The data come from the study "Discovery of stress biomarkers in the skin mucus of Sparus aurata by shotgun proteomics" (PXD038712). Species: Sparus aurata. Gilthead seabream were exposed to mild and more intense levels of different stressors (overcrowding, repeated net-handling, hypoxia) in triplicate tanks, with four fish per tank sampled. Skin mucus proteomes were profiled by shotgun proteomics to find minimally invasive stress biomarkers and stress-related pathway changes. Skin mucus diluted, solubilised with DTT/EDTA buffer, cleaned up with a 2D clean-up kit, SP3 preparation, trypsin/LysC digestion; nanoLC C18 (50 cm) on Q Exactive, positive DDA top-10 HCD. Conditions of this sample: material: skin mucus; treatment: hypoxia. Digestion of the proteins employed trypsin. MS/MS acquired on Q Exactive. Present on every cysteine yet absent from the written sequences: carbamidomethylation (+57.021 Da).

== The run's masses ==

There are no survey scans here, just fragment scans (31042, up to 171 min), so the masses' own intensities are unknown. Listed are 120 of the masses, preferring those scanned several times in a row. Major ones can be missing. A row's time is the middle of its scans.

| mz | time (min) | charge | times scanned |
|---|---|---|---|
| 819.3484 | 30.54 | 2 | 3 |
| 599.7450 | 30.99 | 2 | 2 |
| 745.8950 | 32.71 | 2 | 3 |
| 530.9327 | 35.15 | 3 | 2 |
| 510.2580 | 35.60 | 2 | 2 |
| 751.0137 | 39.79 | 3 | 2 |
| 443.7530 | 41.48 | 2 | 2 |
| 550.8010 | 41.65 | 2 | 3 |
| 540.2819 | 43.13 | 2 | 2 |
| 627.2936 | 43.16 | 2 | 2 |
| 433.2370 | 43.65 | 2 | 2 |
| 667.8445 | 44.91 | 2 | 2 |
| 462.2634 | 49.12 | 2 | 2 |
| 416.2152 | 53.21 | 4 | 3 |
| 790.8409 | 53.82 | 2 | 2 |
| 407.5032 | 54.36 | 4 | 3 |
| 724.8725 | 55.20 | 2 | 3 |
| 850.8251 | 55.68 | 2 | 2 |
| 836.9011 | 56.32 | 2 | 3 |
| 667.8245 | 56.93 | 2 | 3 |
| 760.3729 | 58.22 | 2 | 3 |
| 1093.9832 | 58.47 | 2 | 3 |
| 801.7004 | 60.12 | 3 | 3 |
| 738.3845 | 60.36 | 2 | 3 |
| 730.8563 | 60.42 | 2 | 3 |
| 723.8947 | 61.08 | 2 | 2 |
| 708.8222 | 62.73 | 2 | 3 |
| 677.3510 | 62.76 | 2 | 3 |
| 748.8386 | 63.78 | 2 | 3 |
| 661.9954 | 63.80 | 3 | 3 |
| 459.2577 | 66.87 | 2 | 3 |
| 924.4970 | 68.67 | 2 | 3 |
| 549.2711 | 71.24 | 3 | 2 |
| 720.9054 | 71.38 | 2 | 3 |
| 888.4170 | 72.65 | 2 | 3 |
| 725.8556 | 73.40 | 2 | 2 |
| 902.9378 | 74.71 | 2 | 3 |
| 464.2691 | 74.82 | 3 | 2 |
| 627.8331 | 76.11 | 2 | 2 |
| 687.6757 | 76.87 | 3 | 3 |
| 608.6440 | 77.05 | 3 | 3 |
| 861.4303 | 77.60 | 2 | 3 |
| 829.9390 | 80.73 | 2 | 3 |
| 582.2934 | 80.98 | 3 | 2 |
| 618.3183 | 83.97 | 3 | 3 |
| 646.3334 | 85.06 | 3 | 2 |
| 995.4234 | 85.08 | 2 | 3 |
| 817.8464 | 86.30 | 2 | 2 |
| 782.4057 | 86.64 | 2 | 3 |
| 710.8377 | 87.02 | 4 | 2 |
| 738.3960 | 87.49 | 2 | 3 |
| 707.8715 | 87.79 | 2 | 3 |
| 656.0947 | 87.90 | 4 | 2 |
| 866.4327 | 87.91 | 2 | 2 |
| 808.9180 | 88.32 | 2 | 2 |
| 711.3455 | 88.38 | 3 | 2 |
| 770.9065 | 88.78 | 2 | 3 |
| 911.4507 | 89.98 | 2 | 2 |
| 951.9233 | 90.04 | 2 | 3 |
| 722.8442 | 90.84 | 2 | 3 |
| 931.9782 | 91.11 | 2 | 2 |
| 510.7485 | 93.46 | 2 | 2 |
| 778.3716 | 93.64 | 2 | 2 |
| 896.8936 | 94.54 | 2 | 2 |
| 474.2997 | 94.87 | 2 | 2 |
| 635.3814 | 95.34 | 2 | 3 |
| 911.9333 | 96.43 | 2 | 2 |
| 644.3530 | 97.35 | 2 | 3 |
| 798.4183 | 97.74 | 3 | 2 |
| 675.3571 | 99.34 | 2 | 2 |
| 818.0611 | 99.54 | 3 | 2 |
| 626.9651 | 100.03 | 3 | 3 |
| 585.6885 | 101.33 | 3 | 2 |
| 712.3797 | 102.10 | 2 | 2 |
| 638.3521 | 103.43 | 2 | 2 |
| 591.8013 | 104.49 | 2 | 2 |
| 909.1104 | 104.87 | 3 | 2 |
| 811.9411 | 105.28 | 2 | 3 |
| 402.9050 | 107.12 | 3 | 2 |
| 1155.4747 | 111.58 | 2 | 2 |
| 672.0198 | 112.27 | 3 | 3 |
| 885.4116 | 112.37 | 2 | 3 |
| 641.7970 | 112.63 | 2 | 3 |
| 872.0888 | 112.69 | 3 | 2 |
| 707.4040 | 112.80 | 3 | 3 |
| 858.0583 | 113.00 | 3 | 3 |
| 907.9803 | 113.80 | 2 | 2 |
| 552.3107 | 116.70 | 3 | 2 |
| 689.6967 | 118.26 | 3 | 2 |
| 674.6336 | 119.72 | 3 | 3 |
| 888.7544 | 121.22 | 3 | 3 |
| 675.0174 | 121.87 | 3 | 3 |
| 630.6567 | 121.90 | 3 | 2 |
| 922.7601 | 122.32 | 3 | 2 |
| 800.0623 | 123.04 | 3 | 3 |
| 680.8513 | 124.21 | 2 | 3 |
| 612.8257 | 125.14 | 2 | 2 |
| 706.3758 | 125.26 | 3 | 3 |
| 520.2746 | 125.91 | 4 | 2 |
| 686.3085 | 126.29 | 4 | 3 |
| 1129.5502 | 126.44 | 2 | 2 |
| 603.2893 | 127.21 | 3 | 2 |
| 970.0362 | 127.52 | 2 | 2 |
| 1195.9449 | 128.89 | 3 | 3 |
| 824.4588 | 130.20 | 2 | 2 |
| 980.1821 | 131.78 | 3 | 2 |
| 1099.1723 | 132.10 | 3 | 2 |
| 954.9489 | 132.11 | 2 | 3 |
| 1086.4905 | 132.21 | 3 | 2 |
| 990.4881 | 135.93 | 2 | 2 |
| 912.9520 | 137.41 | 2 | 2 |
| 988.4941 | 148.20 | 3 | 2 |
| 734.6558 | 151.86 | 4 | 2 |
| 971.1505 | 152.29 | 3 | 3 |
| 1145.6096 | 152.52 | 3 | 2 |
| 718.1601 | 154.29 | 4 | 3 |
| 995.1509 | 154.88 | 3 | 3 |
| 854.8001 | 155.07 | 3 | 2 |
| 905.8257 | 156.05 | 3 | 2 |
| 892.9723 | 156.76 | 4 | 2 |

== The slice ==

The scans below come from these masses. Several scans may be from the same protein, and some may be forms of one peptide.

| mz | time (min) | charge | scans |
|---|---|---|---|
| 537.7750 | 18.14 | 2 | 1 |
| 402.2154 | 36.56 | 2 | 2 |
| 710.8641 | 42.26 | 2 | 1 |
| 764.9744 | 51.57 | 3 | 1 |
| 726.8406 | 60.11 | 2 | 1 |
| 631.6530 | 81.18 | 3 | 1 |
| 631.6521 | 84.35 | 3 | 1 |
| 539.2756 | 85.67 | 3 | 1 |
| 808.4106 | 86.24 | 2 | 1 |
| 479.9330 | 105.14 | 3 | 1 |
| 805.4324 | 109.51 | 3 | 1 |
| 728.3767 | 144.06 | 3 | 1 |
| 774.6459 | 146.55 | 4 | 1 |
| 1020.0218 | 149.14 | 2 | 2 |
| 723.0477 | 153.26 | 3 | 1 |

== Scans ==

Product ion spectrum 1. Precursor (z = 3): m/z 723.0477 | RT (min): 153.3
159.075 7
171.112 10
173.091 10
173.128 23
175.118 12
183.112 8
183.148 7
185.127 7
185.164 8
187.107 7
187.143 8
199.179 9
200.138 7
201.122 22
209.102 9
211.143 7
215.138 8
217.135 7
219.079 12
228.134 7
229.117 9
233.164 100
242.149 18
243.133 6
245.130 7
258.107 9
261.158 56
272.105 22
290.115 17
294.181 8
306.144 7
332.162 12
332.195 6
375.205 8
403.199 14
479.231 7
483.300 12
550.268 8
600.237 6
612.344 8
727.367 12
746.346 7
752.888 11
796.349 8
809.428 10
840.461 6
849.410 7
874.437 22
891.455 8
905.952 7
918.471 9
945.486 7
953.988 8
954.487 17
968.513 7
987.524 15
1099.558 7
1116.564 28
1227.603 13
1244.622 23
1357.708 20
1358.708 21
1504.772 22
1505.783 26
Interpretation: LFASMIFLQEIFDEHAKK - 99%
From: EF-hand domain-containing protein (A0A671W847)
Fragment annotation: 483.30 y4, 612.34 y5, 727.37 y6, 874.44 y7, 987.52 y8, 1116.56 y9, 1244.62 y10, 1357.71 y11, 1504.77 y12, 752.89 y12++, 809.43 y13++, 918.47 y15++, 953.99 y16++, 261.16 b2, 332.20 b3, 550.27 b5, 1227.60 y10-NH3, 233.16 a2, 159.08 int. AS, 200.14 int. AK, 209.10 int. HA, 215.14 int. EI-CO, 217.14 int. MI-CO, 219.08 int. SM, 242.15 int. LQ, 243.13 int. EI, 245.13 int. MI, 258.11 int. QE, 272.11 int. ASM-H2O, 290.12 int. ASM, 306.14 int. FAS, 332.16 int. SMI, 403.20 int. ASMI, 479.23 int. SMIF, 954.49 y16++ isotope, 1358.71 y11 isotope, 1505.78 y12 isotope

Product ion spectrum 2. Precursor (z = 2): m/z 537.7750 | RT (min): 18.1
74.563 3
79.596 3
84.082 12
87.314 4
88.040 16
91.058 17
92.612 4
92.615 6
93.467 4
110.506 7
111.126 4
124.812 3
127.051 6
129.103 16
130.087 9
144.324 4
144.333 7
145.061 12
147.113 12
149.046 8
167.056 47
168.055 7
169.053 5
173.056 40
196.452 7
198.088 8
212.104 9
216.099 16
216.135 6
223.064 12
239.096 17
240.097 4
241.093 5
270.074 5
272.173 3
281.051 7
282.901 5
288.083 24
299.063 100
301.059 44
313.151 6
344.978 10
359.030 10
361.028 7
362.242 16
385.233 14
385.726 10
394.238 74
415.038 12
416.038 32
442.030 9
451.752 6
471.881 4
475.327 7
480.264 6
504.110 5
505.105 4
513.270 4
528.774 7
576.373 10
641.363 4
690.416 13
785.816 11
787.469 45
Interpretation: DGDPNTLSKK - 99%
From: EF-hand domain-containing protein (A0A671W847)
Fragment annotation: 147.11 y1, 362.24 y3, 475.33 y4, 576.37 y5, 690.42 y6, 787.47 y7, 394.24 y7++, 451.75 y8++, 480.26 y9++, 173.06 b2, 288.08 b3, 129.10 y1-H2O, 130.09 y1-NH3, 385.23 y7-H2O++, 385.73 y7-NH3++, 270.07 b3-H2O, 88.04 a1, 145.06 a2, 528.77 p-H2O++, 313.15 int. PNT, 513.27 int. PNTLS, 641.36 int. PNTLSK, 84.08 imm K-NH3

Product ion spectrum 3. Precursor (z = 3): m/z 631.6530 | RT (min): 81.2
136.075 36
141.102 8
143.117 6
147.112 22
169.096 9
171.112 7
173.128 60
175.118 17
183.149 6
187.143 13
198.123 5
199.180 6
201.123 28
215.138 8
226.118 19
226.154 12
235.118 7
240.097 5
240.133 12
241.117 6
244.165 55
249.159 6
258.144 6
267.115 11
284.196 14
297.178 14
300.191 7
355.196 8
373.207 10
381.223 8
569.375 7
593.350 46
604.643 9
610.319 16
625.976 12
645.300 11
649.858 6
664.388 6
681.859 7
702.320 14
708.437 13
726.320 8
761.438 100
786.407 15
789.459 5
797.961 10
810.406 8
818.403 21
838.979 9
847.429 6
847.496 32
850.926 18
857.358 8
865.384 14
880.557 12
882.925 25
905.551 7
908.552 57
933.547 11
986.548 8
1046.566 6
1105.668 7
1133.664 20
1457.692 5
Interpretation: KEASDLLRSELM[+15.9949]MEPK - 50% or KEASDLLRSELMM[+15.9949]EPK - 40%
From: EF-hand domain-containing protein (A0A671W847)
Fragment annotation for the first candidate: 147.11 y1, 244.17 y2, 373.21 y3, 681.86 y11++, 818.40 y14++, 882.93 y15++, 258.14 b2, 226.15 y2-H2O, 355.20 y3-H2O, 649.86 y11-CH4SO++, 786.41 y14-CH4SO++, 850.93 y15-CH4SO++, 240.13 b2-H2O, 241.12 b2-NH3, 610.32 p-CH4SO+++, 625.98 p-NH3+++
Further peaks fit a co-eluting peptide: SIVIRPLEPQPAPHLAR, charge 3, m/z 632.04; its peaks: 175.12 y1, 201.12 b2, 300.19 b3, 569.38 b5, 593.35 y5, 664.39 y6, 761.44 y7, 908.55 b8, 986.55 y9, 1133.66 b10

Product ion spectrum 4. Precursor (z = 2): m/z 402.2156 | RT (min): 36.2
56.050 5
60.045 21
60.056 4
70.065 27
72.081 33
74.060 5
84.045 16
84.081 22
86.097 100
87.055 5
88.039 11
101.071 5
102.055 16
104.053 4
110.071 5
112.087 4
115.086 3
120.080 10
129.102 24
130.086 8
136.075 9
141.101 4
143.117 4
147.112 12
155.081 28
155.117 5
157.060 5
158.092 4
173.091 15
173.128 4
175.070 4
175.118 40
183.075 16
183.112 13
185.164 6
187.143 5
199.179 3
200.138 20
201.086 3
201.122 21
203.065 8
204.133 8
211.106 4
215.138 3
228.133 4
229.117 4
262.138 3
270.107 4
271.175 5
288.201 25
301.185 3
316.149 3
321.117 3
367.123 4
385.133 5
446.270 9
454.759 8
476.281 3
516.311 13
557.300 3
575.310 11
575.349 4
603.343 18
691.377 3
Interpretation: EASDLLR - 70% or another sequence or form - 30%
From: EF-hand domain-containing protein (A0A671W847), if the peptide is right
Fragment annotation: 175.12 y1, 288.20 y2, 516.31 y4, 603.34 y5, 201.09 b2, 158.09 y1-NH3, 271.18 y2-NH3, 183.08 b2-H2O, 270.11 b3-H2O, 385.13 b4-H2O, 102.06 a1, 173.09 a2, 316.15 int. SDL, 60.05 imm S, 84.05 imm E-H2O, 86.10 imm L/I, 88.04 imm D, 112.09 imm R-NH3

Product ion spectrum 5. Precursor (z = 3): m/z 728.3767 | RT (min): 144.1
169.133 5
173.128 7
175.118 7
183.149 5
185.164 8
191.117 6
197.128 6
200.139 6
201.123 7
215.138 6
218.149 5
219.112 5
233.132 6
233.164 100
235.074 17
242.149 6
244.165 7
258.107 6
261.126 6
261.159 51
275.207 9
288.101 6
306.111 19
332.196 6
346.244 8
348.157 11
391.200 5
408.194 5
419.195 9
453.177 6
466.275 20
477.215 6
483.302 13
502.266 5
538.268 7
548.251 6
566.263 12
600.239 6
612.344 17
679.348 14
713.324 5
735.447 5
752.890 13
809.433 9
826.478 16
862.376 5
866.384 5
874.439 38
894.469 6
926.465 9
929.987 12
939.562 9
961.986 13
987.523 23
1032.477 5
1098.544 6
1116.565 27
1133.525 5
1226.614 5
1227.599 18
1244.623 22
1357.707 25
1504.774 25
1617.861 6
Relative to scan 1, this peptide measures about 15.99 Da heavier. Shared peaks include scan 1's y7, y8, y9, y10, y11, y12, y12++ and y13++. Moved by the same mass, divided by the ion's charge: that scan's b5 to 566.26, y15++ to 926.47, y16++ to 961.99.
Interpretation: LFASM[+15.9949]IFLQEIFDEHAKK - 99%
From: EF-hand domain-containing protein (A0A671W847)
Fragment annotation: 275.21 y2, 346.24 y3, 483.30 y4, 612.34 y5, 874.44 y7, 987.52 y8, 1116.57 y9, 1244.62 y10, 1357.71 y11, 1504.77 y12, 752.89 y12++, 1617.86 y13, 809.43 y13++, 926.47 y15++, 961.99 y16++, 261.16 b2, 332.20 b3, 566.26 b5, 679.35 b6, 466.28 y4-NH3, 1098.54 y9-H2O, 1226.61 y10-H2O, 1227.60 y10-NH3, 894.47 y15-CH4SO++, 929.99 y16-CH4SO++, 502.27 b5-CH4SO, 548.25 b5-H2O, 233.16 a2, 538.27 a5, 191.12 int. FA-CO, 200.14 int. AK, 219.11 int. FA, 233.13 int. M[+15.9949]I-CO, 235.07 int. SM[+15.9949], 242.15 int. LQ, 258.11 int. QE, 261.13 int. M[+15.9949]I, 288.10 int. ASM[+15.9949]-H2O, 306.11 int. ASM[+15.9949], 348.16 int. SM[+15.9949]I, 408.19 int. M[+15.9949]IF, 419.20 int. ASM[+15.9949]I, 453.18 int. FASM[+15.9949]

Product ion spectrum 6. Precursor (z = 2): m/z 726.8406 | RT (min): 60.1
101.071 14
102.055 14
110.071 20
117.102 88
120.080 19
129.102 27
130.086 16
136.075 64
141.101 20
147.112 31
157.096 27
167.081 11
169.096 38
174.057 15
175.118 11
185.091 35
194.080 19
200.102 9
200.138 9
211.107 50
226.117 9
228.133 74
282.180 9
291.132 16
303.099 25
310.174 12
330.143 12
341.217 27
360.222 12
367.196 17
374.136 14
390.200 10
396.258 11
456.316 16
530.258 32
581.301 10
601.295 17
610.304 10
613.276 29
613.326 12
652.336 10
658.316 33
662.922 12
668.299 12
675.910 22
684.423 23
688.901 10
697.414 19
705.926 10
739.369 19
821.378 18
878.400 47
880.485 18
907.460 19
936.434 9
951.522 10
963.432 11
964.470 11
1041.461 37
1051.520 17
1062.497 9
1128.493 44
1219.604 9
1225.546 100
Interpretation: VQPSYGYGAYGYK - 75% or another sequence or form - 25%
Fragment annotation: 147.11 y1, 310.17 y2, 367.20 y3, 530.26 y4, 601.30 y5, 658.32 y6, 821.38 y7, 878.40 y8, 1041.46 y9, 1128.49 y10, 1225.55 y11, 613.28 y11++, 228.13 b2, 129.10 y1-H2O, 130.09 y1-NH3, 668.30 y12-H2O++, 211.11 b2-NH3, 200.14 a2, 157.10 int. PS-CO, 167.08 int. PS-H2O, 185.09 int. PS, 226.12 int. QP, 101.07 imm Q, 136.08 imm Y

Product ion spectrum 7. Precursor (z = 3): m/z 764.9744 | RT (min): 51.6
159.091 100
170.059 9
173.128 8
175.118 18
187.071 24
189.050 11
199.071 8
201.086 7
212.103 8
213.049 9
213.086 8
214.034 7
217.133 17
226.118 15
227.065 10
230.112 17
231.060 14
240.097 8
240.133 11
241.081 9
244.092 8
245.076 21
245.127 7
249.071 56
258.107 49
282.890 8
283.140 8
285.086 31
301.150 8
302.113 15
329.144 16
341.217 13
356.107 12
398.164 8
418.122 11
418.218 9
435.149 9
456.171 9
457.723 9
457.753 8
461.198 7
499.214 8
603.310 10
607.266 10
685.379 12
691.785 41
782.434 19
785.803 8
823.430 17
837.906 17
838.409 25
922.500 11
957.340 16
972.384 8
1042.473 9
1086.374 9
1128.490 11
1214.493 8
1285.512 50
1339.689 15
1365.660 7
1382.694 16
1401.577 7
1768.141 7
Interpretation: ADAASTQKPGDGEGAEEDEWDD - 90%
From: Arpin (ARPIN, A0A671VWE3)
Fragment annotation: 249.07 y2, 435.15 y3, 187.07 b2, 258.11 b3, 329.14 b4, 1042.47 b11, 231.06 y2-H2O, 240.10 b3-H2O, 398.16 b5-H2O, 499.21 b6-H2O, 230.11 a3, 301.15 a4, 244.09 int. GEG, 456.17 int. PGDGE, 159.09 imm W

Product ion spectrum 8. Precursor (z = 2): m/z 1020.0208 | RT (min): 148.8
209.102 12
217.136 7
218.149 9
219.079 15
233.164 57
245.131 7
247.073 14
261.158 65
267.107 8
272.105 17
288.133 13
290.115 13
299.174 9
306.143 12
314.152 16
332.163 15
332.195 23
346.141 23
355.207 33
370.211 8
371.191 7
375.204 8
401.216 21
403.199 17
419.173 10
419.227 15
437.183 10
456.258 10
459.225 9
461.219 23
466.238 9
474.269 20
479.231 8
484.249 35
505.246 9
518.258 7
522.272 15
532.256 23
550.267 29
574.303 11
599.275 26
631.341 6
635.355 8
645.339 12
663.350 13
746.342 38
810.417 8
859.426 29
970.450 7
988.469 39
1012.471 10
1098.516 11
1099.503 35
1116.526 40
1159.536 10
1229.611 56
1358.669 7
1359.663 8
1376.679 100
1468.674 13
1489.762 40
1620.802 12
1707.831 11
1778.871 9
Relative to scan 1, the neutral mass is about 128.09 Da lighter. The peaks in common include that scan's b2, b3 and b5. Shifted by that mass: scan 1's y4 to 355.21 (y3 here), y5 to 484.25 (y4 here), y6 to 599.28 (y5 here), y7 to 746.34 (y6 here), y8 to 859.43 (y7 here).
Interpretation: LFASMIFLQEIFDEHAK - 99%
From: EF-hand domain-containing protein (A0A671W847)
Fragment annotation: 218.15 y2, 355.21 y3, 484.25 y4, 599.28 y5, 746.34 y6, 859.43 y7, 988.47 y8, 1116.53 y9, 1229.61 y10, 1376.68 y11, 1489.76 y12, 1620.80 y13, 1707.83 y14, 1778.87 y15, 261.16 b2, 332.20 b3, 419.23 b4, 550.27 b5, 663.35 b6, 810.42 b7, 466.24 y4-H2O, 970.45 y8-H2O, 1098.52 y9-H2O, 1099.50 y9-NH3, 1358.67 y11-H2O, 1359.66 y11-NH3, 401.22 b4-H2O, 532.26 b5-H2O, 645.34 b6-H2O, 233.16 a2, 522.27 a5, 635.36 a6, 209.10 int. HA, 217.14 int. MI-CO, 219.08 int. SM, 245.13 int. MI, 267.11 int. EH, 272.11 int. ASM-H2O, 288.13 int. FAS-H2O, 290.12 int. ASM, 306.14 int. FAS, 314.15 int. SMI-H2O, 332.16 int. SMI, 371.19 int. LQE, 403.20 int. ASMI, 437.18 int. FASM, 479.23 int. SMIF, 518.26 int. FLQE

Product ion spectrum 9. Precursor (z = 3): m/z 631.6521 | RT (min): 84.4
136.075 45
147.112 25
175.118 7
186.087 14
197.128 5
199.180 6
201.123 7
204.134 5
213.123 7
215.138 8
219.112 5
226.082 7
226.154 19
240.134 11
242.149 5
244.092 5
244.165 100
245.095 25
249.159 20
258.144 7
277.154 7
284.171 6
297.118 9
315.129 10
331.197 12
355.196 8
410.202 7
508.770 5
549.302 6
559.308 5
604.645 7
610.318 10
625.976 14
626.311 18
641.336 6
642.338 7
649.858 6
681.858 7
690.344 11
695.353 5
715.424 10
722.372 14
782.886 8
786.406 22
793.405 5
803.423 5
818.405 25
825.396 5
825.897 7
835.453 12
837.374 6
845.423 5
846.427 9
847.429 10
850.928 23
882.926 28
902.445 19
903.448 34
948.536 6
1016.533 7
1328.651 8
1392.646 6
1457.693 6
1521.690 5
Interpretation: KEASDLLRSELM[+15.9949]MEPK - 85% or KEASDLLRSELMM[+15.9949]EPK - 5%
From: EF-hand domain-containing protein (A0A671W847)
Fragment annotation for the first candidate: 147.11 y1, 244.17 y2, 681.86 y11++, 782.89 y13++, 818.41 y14++, 882.93 y15++, 258.14 b2, 695.35 b12++, 825.40 b14++, 226.15 y2-H2O, 355.20 y3-H2O, 649.86 y11-CH4SO++, 786.41 y14-CH4SO++, 850.93 y15-CH4SO++, 240.13 b2-H2O, 626.31 b6-H2O, 610.32 p-CH4SO+++, 625.98 p-NH3+++, 825.90 b14++ isotope
Further peaks fit a co-eluting peptide: ENALLYSDIPK, charge 2, m/z 631.84; its peaks: 244.09 b2, 315.13 b3, 559.31 y5, 722.37 y6, 835.45 y7, 948.54 y8

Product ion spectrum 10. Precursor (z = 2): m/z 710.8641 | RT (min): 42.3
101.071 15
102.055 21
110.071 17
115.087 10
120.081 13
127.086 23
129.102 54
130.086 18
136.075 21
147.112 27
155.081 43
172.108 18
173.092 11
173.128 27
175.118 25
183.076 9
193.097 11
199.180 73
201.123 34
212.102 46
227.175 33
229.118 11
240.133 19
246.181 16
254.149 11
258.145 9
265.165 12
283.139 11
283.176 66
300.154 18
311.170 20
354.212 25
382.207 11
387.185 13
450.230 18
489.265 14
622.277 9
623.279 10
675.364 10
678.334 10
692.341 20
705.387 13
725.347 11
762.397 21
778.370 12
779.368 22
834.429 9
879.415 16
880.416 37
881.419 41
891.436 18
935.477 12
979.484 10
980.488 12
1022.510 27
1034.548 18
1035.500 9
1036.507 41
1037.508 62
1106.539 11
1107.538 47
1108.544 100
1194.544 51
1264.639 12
Interpretation: LLSSEESSVQDVK - 99%
From: Chromodomain-helicase-DNA-binding protein 1-like (CHD1L, A0A671WCL4)
Fragment annotation: 147.11 y1, 246.18 y2, 489.27 y4, 675.36 y6, 762.40 y7, 891.44 y8, 1194.54 y11, 227.18 b2, 129.10 y1-H2O, 130.09 y1-NH3, 199.18 a2, 101.07 imm Q, 102.06 imm E

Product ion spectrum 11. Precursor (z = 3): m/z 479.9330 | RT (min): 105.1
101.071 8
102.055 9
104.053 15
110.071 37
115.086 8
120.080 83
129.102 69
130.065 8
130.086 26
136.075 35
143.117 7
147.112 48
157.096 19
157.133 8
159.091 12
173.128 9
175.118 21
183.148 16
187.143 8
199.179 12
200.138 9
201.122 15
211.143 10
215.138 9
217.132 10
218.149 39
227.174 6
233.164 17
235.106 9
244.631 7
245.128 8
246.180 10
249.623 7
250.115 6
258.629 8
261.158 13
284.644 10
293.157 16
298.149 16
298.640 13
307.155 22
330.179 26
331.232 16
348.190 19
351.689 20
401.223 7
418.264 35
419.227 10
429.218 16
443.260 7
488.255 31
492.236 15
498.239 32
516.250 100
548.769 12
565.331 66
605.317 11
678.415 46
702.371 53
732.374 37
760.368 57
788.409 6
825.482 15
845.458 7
Interpretation: TRGNSPFIFSLAK - 99%
From: Arpin (ARPIN, A0A671VWE3)
Fragment annotation: 147.11 y1, 218.15 y2, 331.23 y3, 418.26 y4, 565.33 y5, 678.42 y6, 825.48 y7, 429.22 b4, 516.25 b5, 258.63 b5++, 307.16 b6++, 760.37 b7, 129.10 y1-H2O, 130.09 y1-NH3, 200.14 y2-H2O, 201.12 y2-NH3, 298.15 b3-NH3, 498.24 b5-H2O, 249.62 b5-H2O++, 250.12 b5-NH3++, 298.64 b6-NH3++, 401.22 a4, 488.26 a5, 732.37 a7, 217.13 int. PF-CO, 233.16 int. FI-CO, 235.11 int. FS, 245.13 int. PF, 261.16 int. FI, 330.18 int. IFS-H2O, 348.19 int. IFS, 419.23 int. FSLA, 120.08 imm F

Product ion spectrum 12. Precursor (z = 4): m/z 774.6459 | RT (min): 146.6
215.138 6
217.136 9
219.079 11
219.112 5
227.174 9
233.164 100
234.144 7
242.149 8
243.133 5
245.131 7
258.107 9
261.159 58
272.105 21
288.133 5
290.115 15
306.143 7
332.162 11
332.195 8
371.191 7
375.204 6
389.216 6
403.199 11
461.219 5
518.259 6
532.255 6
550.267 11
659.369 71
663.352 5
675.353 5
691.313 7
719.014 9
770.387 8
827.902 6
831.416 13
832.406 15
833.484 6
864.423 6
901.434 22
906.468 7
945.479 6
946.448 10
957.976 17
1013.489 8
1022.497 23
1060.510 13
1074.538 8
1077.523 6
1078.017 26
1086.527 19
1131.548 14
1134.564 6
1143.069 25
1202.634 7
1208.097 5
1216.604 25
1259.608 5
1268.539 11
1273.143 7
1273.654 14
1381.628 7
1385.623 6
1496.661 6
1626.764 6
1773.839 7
Interpretation: LFASMIFLQEIFDEHAKKDGDPNTLSK as its M+1 isotope - 99%
From: EF-hand domain-containing protein (A0A671W847)
Fragment annotation: 234.14 y2, 659.37 y6, 831.42 y8, 946.45 y9, 1074.54 y10, 1202.63 y11, 770.39 y14++, 827.90 y15++, 901.43 y16++, 957.98 y17++, 1022.50 y18++, 1086.53 y19++, 1143.07 y20++, 1216.60 y21++, 1273.14 y22++, 261.16 b2, 332.20 b3, 550.27 b5, 663.35 b6, 1013.49 y18-H2O++, 1077.52 y19-H2O++, 1078.02 y19-NH3++, 1134.56 y20-NH3++, 1208.10 y21-NH3++, 532.26 b5-H2O, 233.16 a2, 215.14 int. TL, 217.14 int. MI-CO, 219.08 int. SM, 219.11 int. FA, 242.15 int. LQ, 243.13 int. EI, 245.13 int. MI, 258.11 int. QE, 272.11 int. ASM-H2O, 288.13 int. FAS-H2O, 290.12 int. ASM, 306.14 int. FAS, 332.16 int. SMI, 371.19 int. LQE, 389.22 int. FLQ, 403.20 int. ASMI, 518.26 int. FLQE, 1273.65 y22++ isotope

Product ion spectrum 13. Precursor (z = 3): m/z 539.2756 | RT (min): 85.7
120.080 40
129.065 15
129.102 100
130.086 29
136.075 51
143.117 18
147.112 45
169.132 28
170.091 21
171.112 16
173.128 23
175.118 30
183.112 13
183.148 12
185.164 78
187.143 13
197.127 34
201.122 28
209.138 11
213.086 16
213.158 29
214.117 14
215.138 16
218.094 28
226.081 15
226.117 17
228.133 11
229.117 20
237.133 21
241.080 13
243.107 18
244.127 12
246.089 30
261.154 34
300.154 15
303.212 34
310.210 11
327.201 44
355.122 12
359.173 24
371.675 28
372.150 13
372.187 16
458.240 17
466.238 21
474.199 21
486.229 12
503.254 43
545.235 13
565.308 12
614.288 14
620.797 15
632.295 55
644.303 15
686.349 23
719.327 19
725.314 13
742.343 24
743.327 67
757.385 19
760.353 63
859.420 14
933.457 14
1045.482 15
Interpretation: LVNMLDAVQENQNK - 99%
From: Caveolae associated protein 2b (A0A671YW72)
Fragment annotation: 147.11 y1, 261.15 y2, 503.25 y4, 632.30 y5, 760.35 y6, 859.42 y7, 1045.48 y9, 213.16 b2, 327.20 b3, 458.24 b4, 686.35 b6, 757.39 b7, 129.10 y1-H2O, 130.09 y1-NH3, 244.13 y2-NH3, 372.19 y3-NH3, 486.23 y4-NH3, 614.29 y5-H2O, 742.34 y6-H2O, 743.33 y6-NH3, 371.68 y6-H2O++, 185.16 a2, 143.12 int. AV-CO, 171.11 int. AV, 201.12 int. LD-CO, 214.12 int. VN, 218.09 int. NM-CO, 228.13 int. VQ, 229.12 int. LD, 243.11 int. NQ, 246.09 int. NM, 300.15 int. LDA, 359.17 int. NML, 372.15 int. QEN, 474.20 int. NMLD
Further peaks fit a co-eluting peptide: HVTQVQTPVLLTLGEDDKR, charge 4, m/z 538.05; its peaks: 175.12 y1, 237.13 b2, 303.21 y2, 466.24 b4, 565.31 b5, 719.33 y6, 933.46 y8

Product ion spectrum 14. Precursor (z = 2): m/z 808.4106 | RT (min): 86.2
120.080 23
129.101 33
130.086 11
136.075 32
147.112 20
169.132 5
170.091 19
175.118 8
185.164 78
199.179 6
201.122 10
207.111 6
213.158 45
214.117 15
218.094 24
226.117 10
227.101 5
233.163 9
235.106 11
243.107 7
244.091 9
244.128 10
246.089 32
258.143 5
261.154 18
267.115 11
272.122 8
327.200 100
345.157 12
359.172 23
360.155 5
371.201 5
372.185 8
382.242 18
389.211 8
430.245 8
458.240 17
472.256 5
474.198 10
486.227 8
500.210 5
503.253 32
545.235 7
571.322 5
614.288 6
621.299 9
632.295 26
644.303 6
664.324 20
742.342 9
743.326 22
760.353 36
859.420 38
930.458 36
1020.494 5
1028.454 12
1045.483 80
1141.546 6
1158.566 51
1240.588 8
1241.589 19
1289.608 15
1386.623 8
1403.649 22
Same neutral mass as scan 13, at another charge. Shared peaks include that scan's b4, y1, y2, y4, y5, y6, y7 and y9.
Interpretation: LVNMLDAVQENQNK - 99%
From: Caveolae associated protein 2b (A0A671YW72)
Fragment annotation: 147.11 y1, 261.15 y2, 389.21 y3, 503.25 y4, 632.30 y5, 760.35 y6, 859.42 y7, 930.46 y8, 1045.48 y9, 1158.57 y10, 1289.61 y11, 1403.65 y12, 213.16 b2, 327.20 b3, 458.24 b4, 571.32 b5, 129.10 y1-H2O, 130.09 y1-NH3, 244.13 y2-NH3, 371.20 y3-H2O, 372.19 y3-NH3, 486.23 y4-NH3, 614.29 y5-H2O, 742.34 y6-H2O, 743.33 y6-NH3, 1028.45 y9-NH3, 1141.55 y10-NH3, 1386.62 y12-NH3, 185.16 a2, 430.25 a4, 214.12 int. VN, 218.09 int. NM-CO, 243.11 int. NQ, 244.09 int. EN, 246.09 int. NM, 345.16 int. VNM, 359.17 int. NML, 360.16 int. MLD, 474.20 int. NMLD, 500.21 int. QENQ

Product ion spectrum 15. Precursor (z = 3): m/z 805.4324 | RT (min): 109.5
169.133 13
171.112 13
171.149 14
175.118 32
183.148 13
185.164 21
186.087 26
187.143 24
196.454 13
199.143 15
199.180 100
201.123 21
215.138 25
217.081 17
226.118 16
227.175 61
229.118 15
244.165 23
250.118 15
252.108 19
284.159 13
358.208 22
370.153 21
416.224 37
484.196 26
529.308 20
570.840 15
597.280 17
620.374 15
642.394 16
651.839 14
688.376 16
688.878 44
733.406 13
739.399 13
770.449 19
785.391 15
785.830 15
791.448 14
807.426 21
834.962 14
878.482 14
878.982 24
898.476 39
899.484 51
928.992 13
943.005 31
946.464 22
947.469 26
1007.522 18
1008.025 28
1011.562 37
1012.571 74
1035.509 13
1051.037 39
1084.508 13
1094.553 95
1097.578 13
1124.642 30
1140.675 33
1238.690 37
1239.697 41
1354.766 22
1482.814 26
Relative to scan 10, this peptide measures about 993.56 Da heavier. Shared peaks include scan 10's b2. Shifted by that mass: that scan's y1 to 1140.68 (y10 here), y4 to 1482.81 (y13 here).
Interpretation: LLSSEESSVQDVKLEQILGPSR - 99%
From: Chromodomain-helicase-DNA-binding protein 1-like (CHD1L, A0A671WCL4)
Fragment annotation: 175.12 y1, 416.22 y4, 529.31 y5, 642.39 y6, 770.45 y7, 899.48 y8, 1012.57 y9, 1140.68 y10, 570.84 y10++, 620.37 y11++, 1354.77 y12, 1482.81 y13, 791.45 y14++, 834.96 y15++, 878.48 y16++, 943.01 y17++, 1007.52 y18++, 1051.04 y19++, 1094.55 y20++, 227.18 b2, 733.41 y13-NH3++, 199.18 a2, 171.11 int. LG, 201.12 int. LS, 217.08 int. SE, 878.98 y16++ isotope, 1008.03 y18++ isotope

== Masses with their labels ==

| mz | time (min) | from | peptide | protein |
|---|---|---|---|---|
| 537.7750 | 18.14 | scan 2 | DGDPNTLSKK | EF-hand domain-containing protein (A0A671W847) |
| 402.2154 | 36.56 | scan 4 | EASDLLR (uncertain) | EF-hand domain-containing protein (A0A671W847), if the peptide is right |
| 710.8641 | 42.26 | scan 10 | LLSSEESSVQDVK | CHD1L |
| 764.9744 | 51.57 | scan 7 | ADAASTQKPGDGEGAEEDEWDD | ARPIN |
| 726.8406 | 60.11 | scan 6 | VQPSYGYGAYGYK (uncertain) | - |
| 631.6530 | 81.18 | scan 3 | KEASDLLRSELM[+15.9949]MEPK (site uncertain) | EF-hand domain-containing protein (A0A671W847) |
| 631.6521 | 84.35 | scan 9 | KEASDLLRSELM[+15.9949]MEPK (site uncertain) | EF-hand domain-containing protein (A0A671W847) |
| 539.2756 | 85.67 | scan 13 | LVNMLDAVQENQNK | Caveolae associated protein 2b (A0A671YW72) |
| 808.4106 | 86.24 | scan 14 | LVNMLDAVQENQNK | Caveolae associated protein 2b (A0A671YW72) |
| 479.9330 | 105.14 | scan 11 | TRGNSPFIFSLAK | ARPIN |
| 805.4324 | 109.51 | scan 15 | LLSSEESSVQDVKLEQILGPSR | CHD1L |
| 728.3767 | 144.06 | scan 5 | LFASM[+15.9949]IFLQEIFDEHAKK | EF-hand domain-containing protein (A0A671W847) |
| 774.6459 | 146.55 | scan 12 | LFASMIFLQEIFDEHAKKDGDPNTLSK as its M+1 isotope | EF-hand domain-containing protein (A0A671W847) |
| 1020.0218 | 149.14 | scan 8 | LFASMIFLQEIFDEHAK | EF-hand domain-containing protein (A0A671W847) |
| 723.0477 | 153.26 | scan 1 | LFASMIFLQEIFDEHAKK | EF-hand domain-containing protein (A0A671W847) |

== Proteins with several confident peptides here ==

- Scans 1, 2, 3, 5, 8, 9 and 12: 5 peptides of EF-hand domain-containing protein (A0A671W847). These scans cover residues 4-46 of its 88 residues. Scan 4 may belong here too.
- Scans 7 and 11: 2 peptides of Arpin (ARPIN, A0A671VWE3). These scans cover residues 162-174 and 204-225 of its 225 residues.
- Scans 10 and 15: 2 peptides of Chromodomain-helicase-DNA-binding protein 1-like (CHD1L, A0A671WCL4). These scans cover residues 511-532 of its 1015 residues.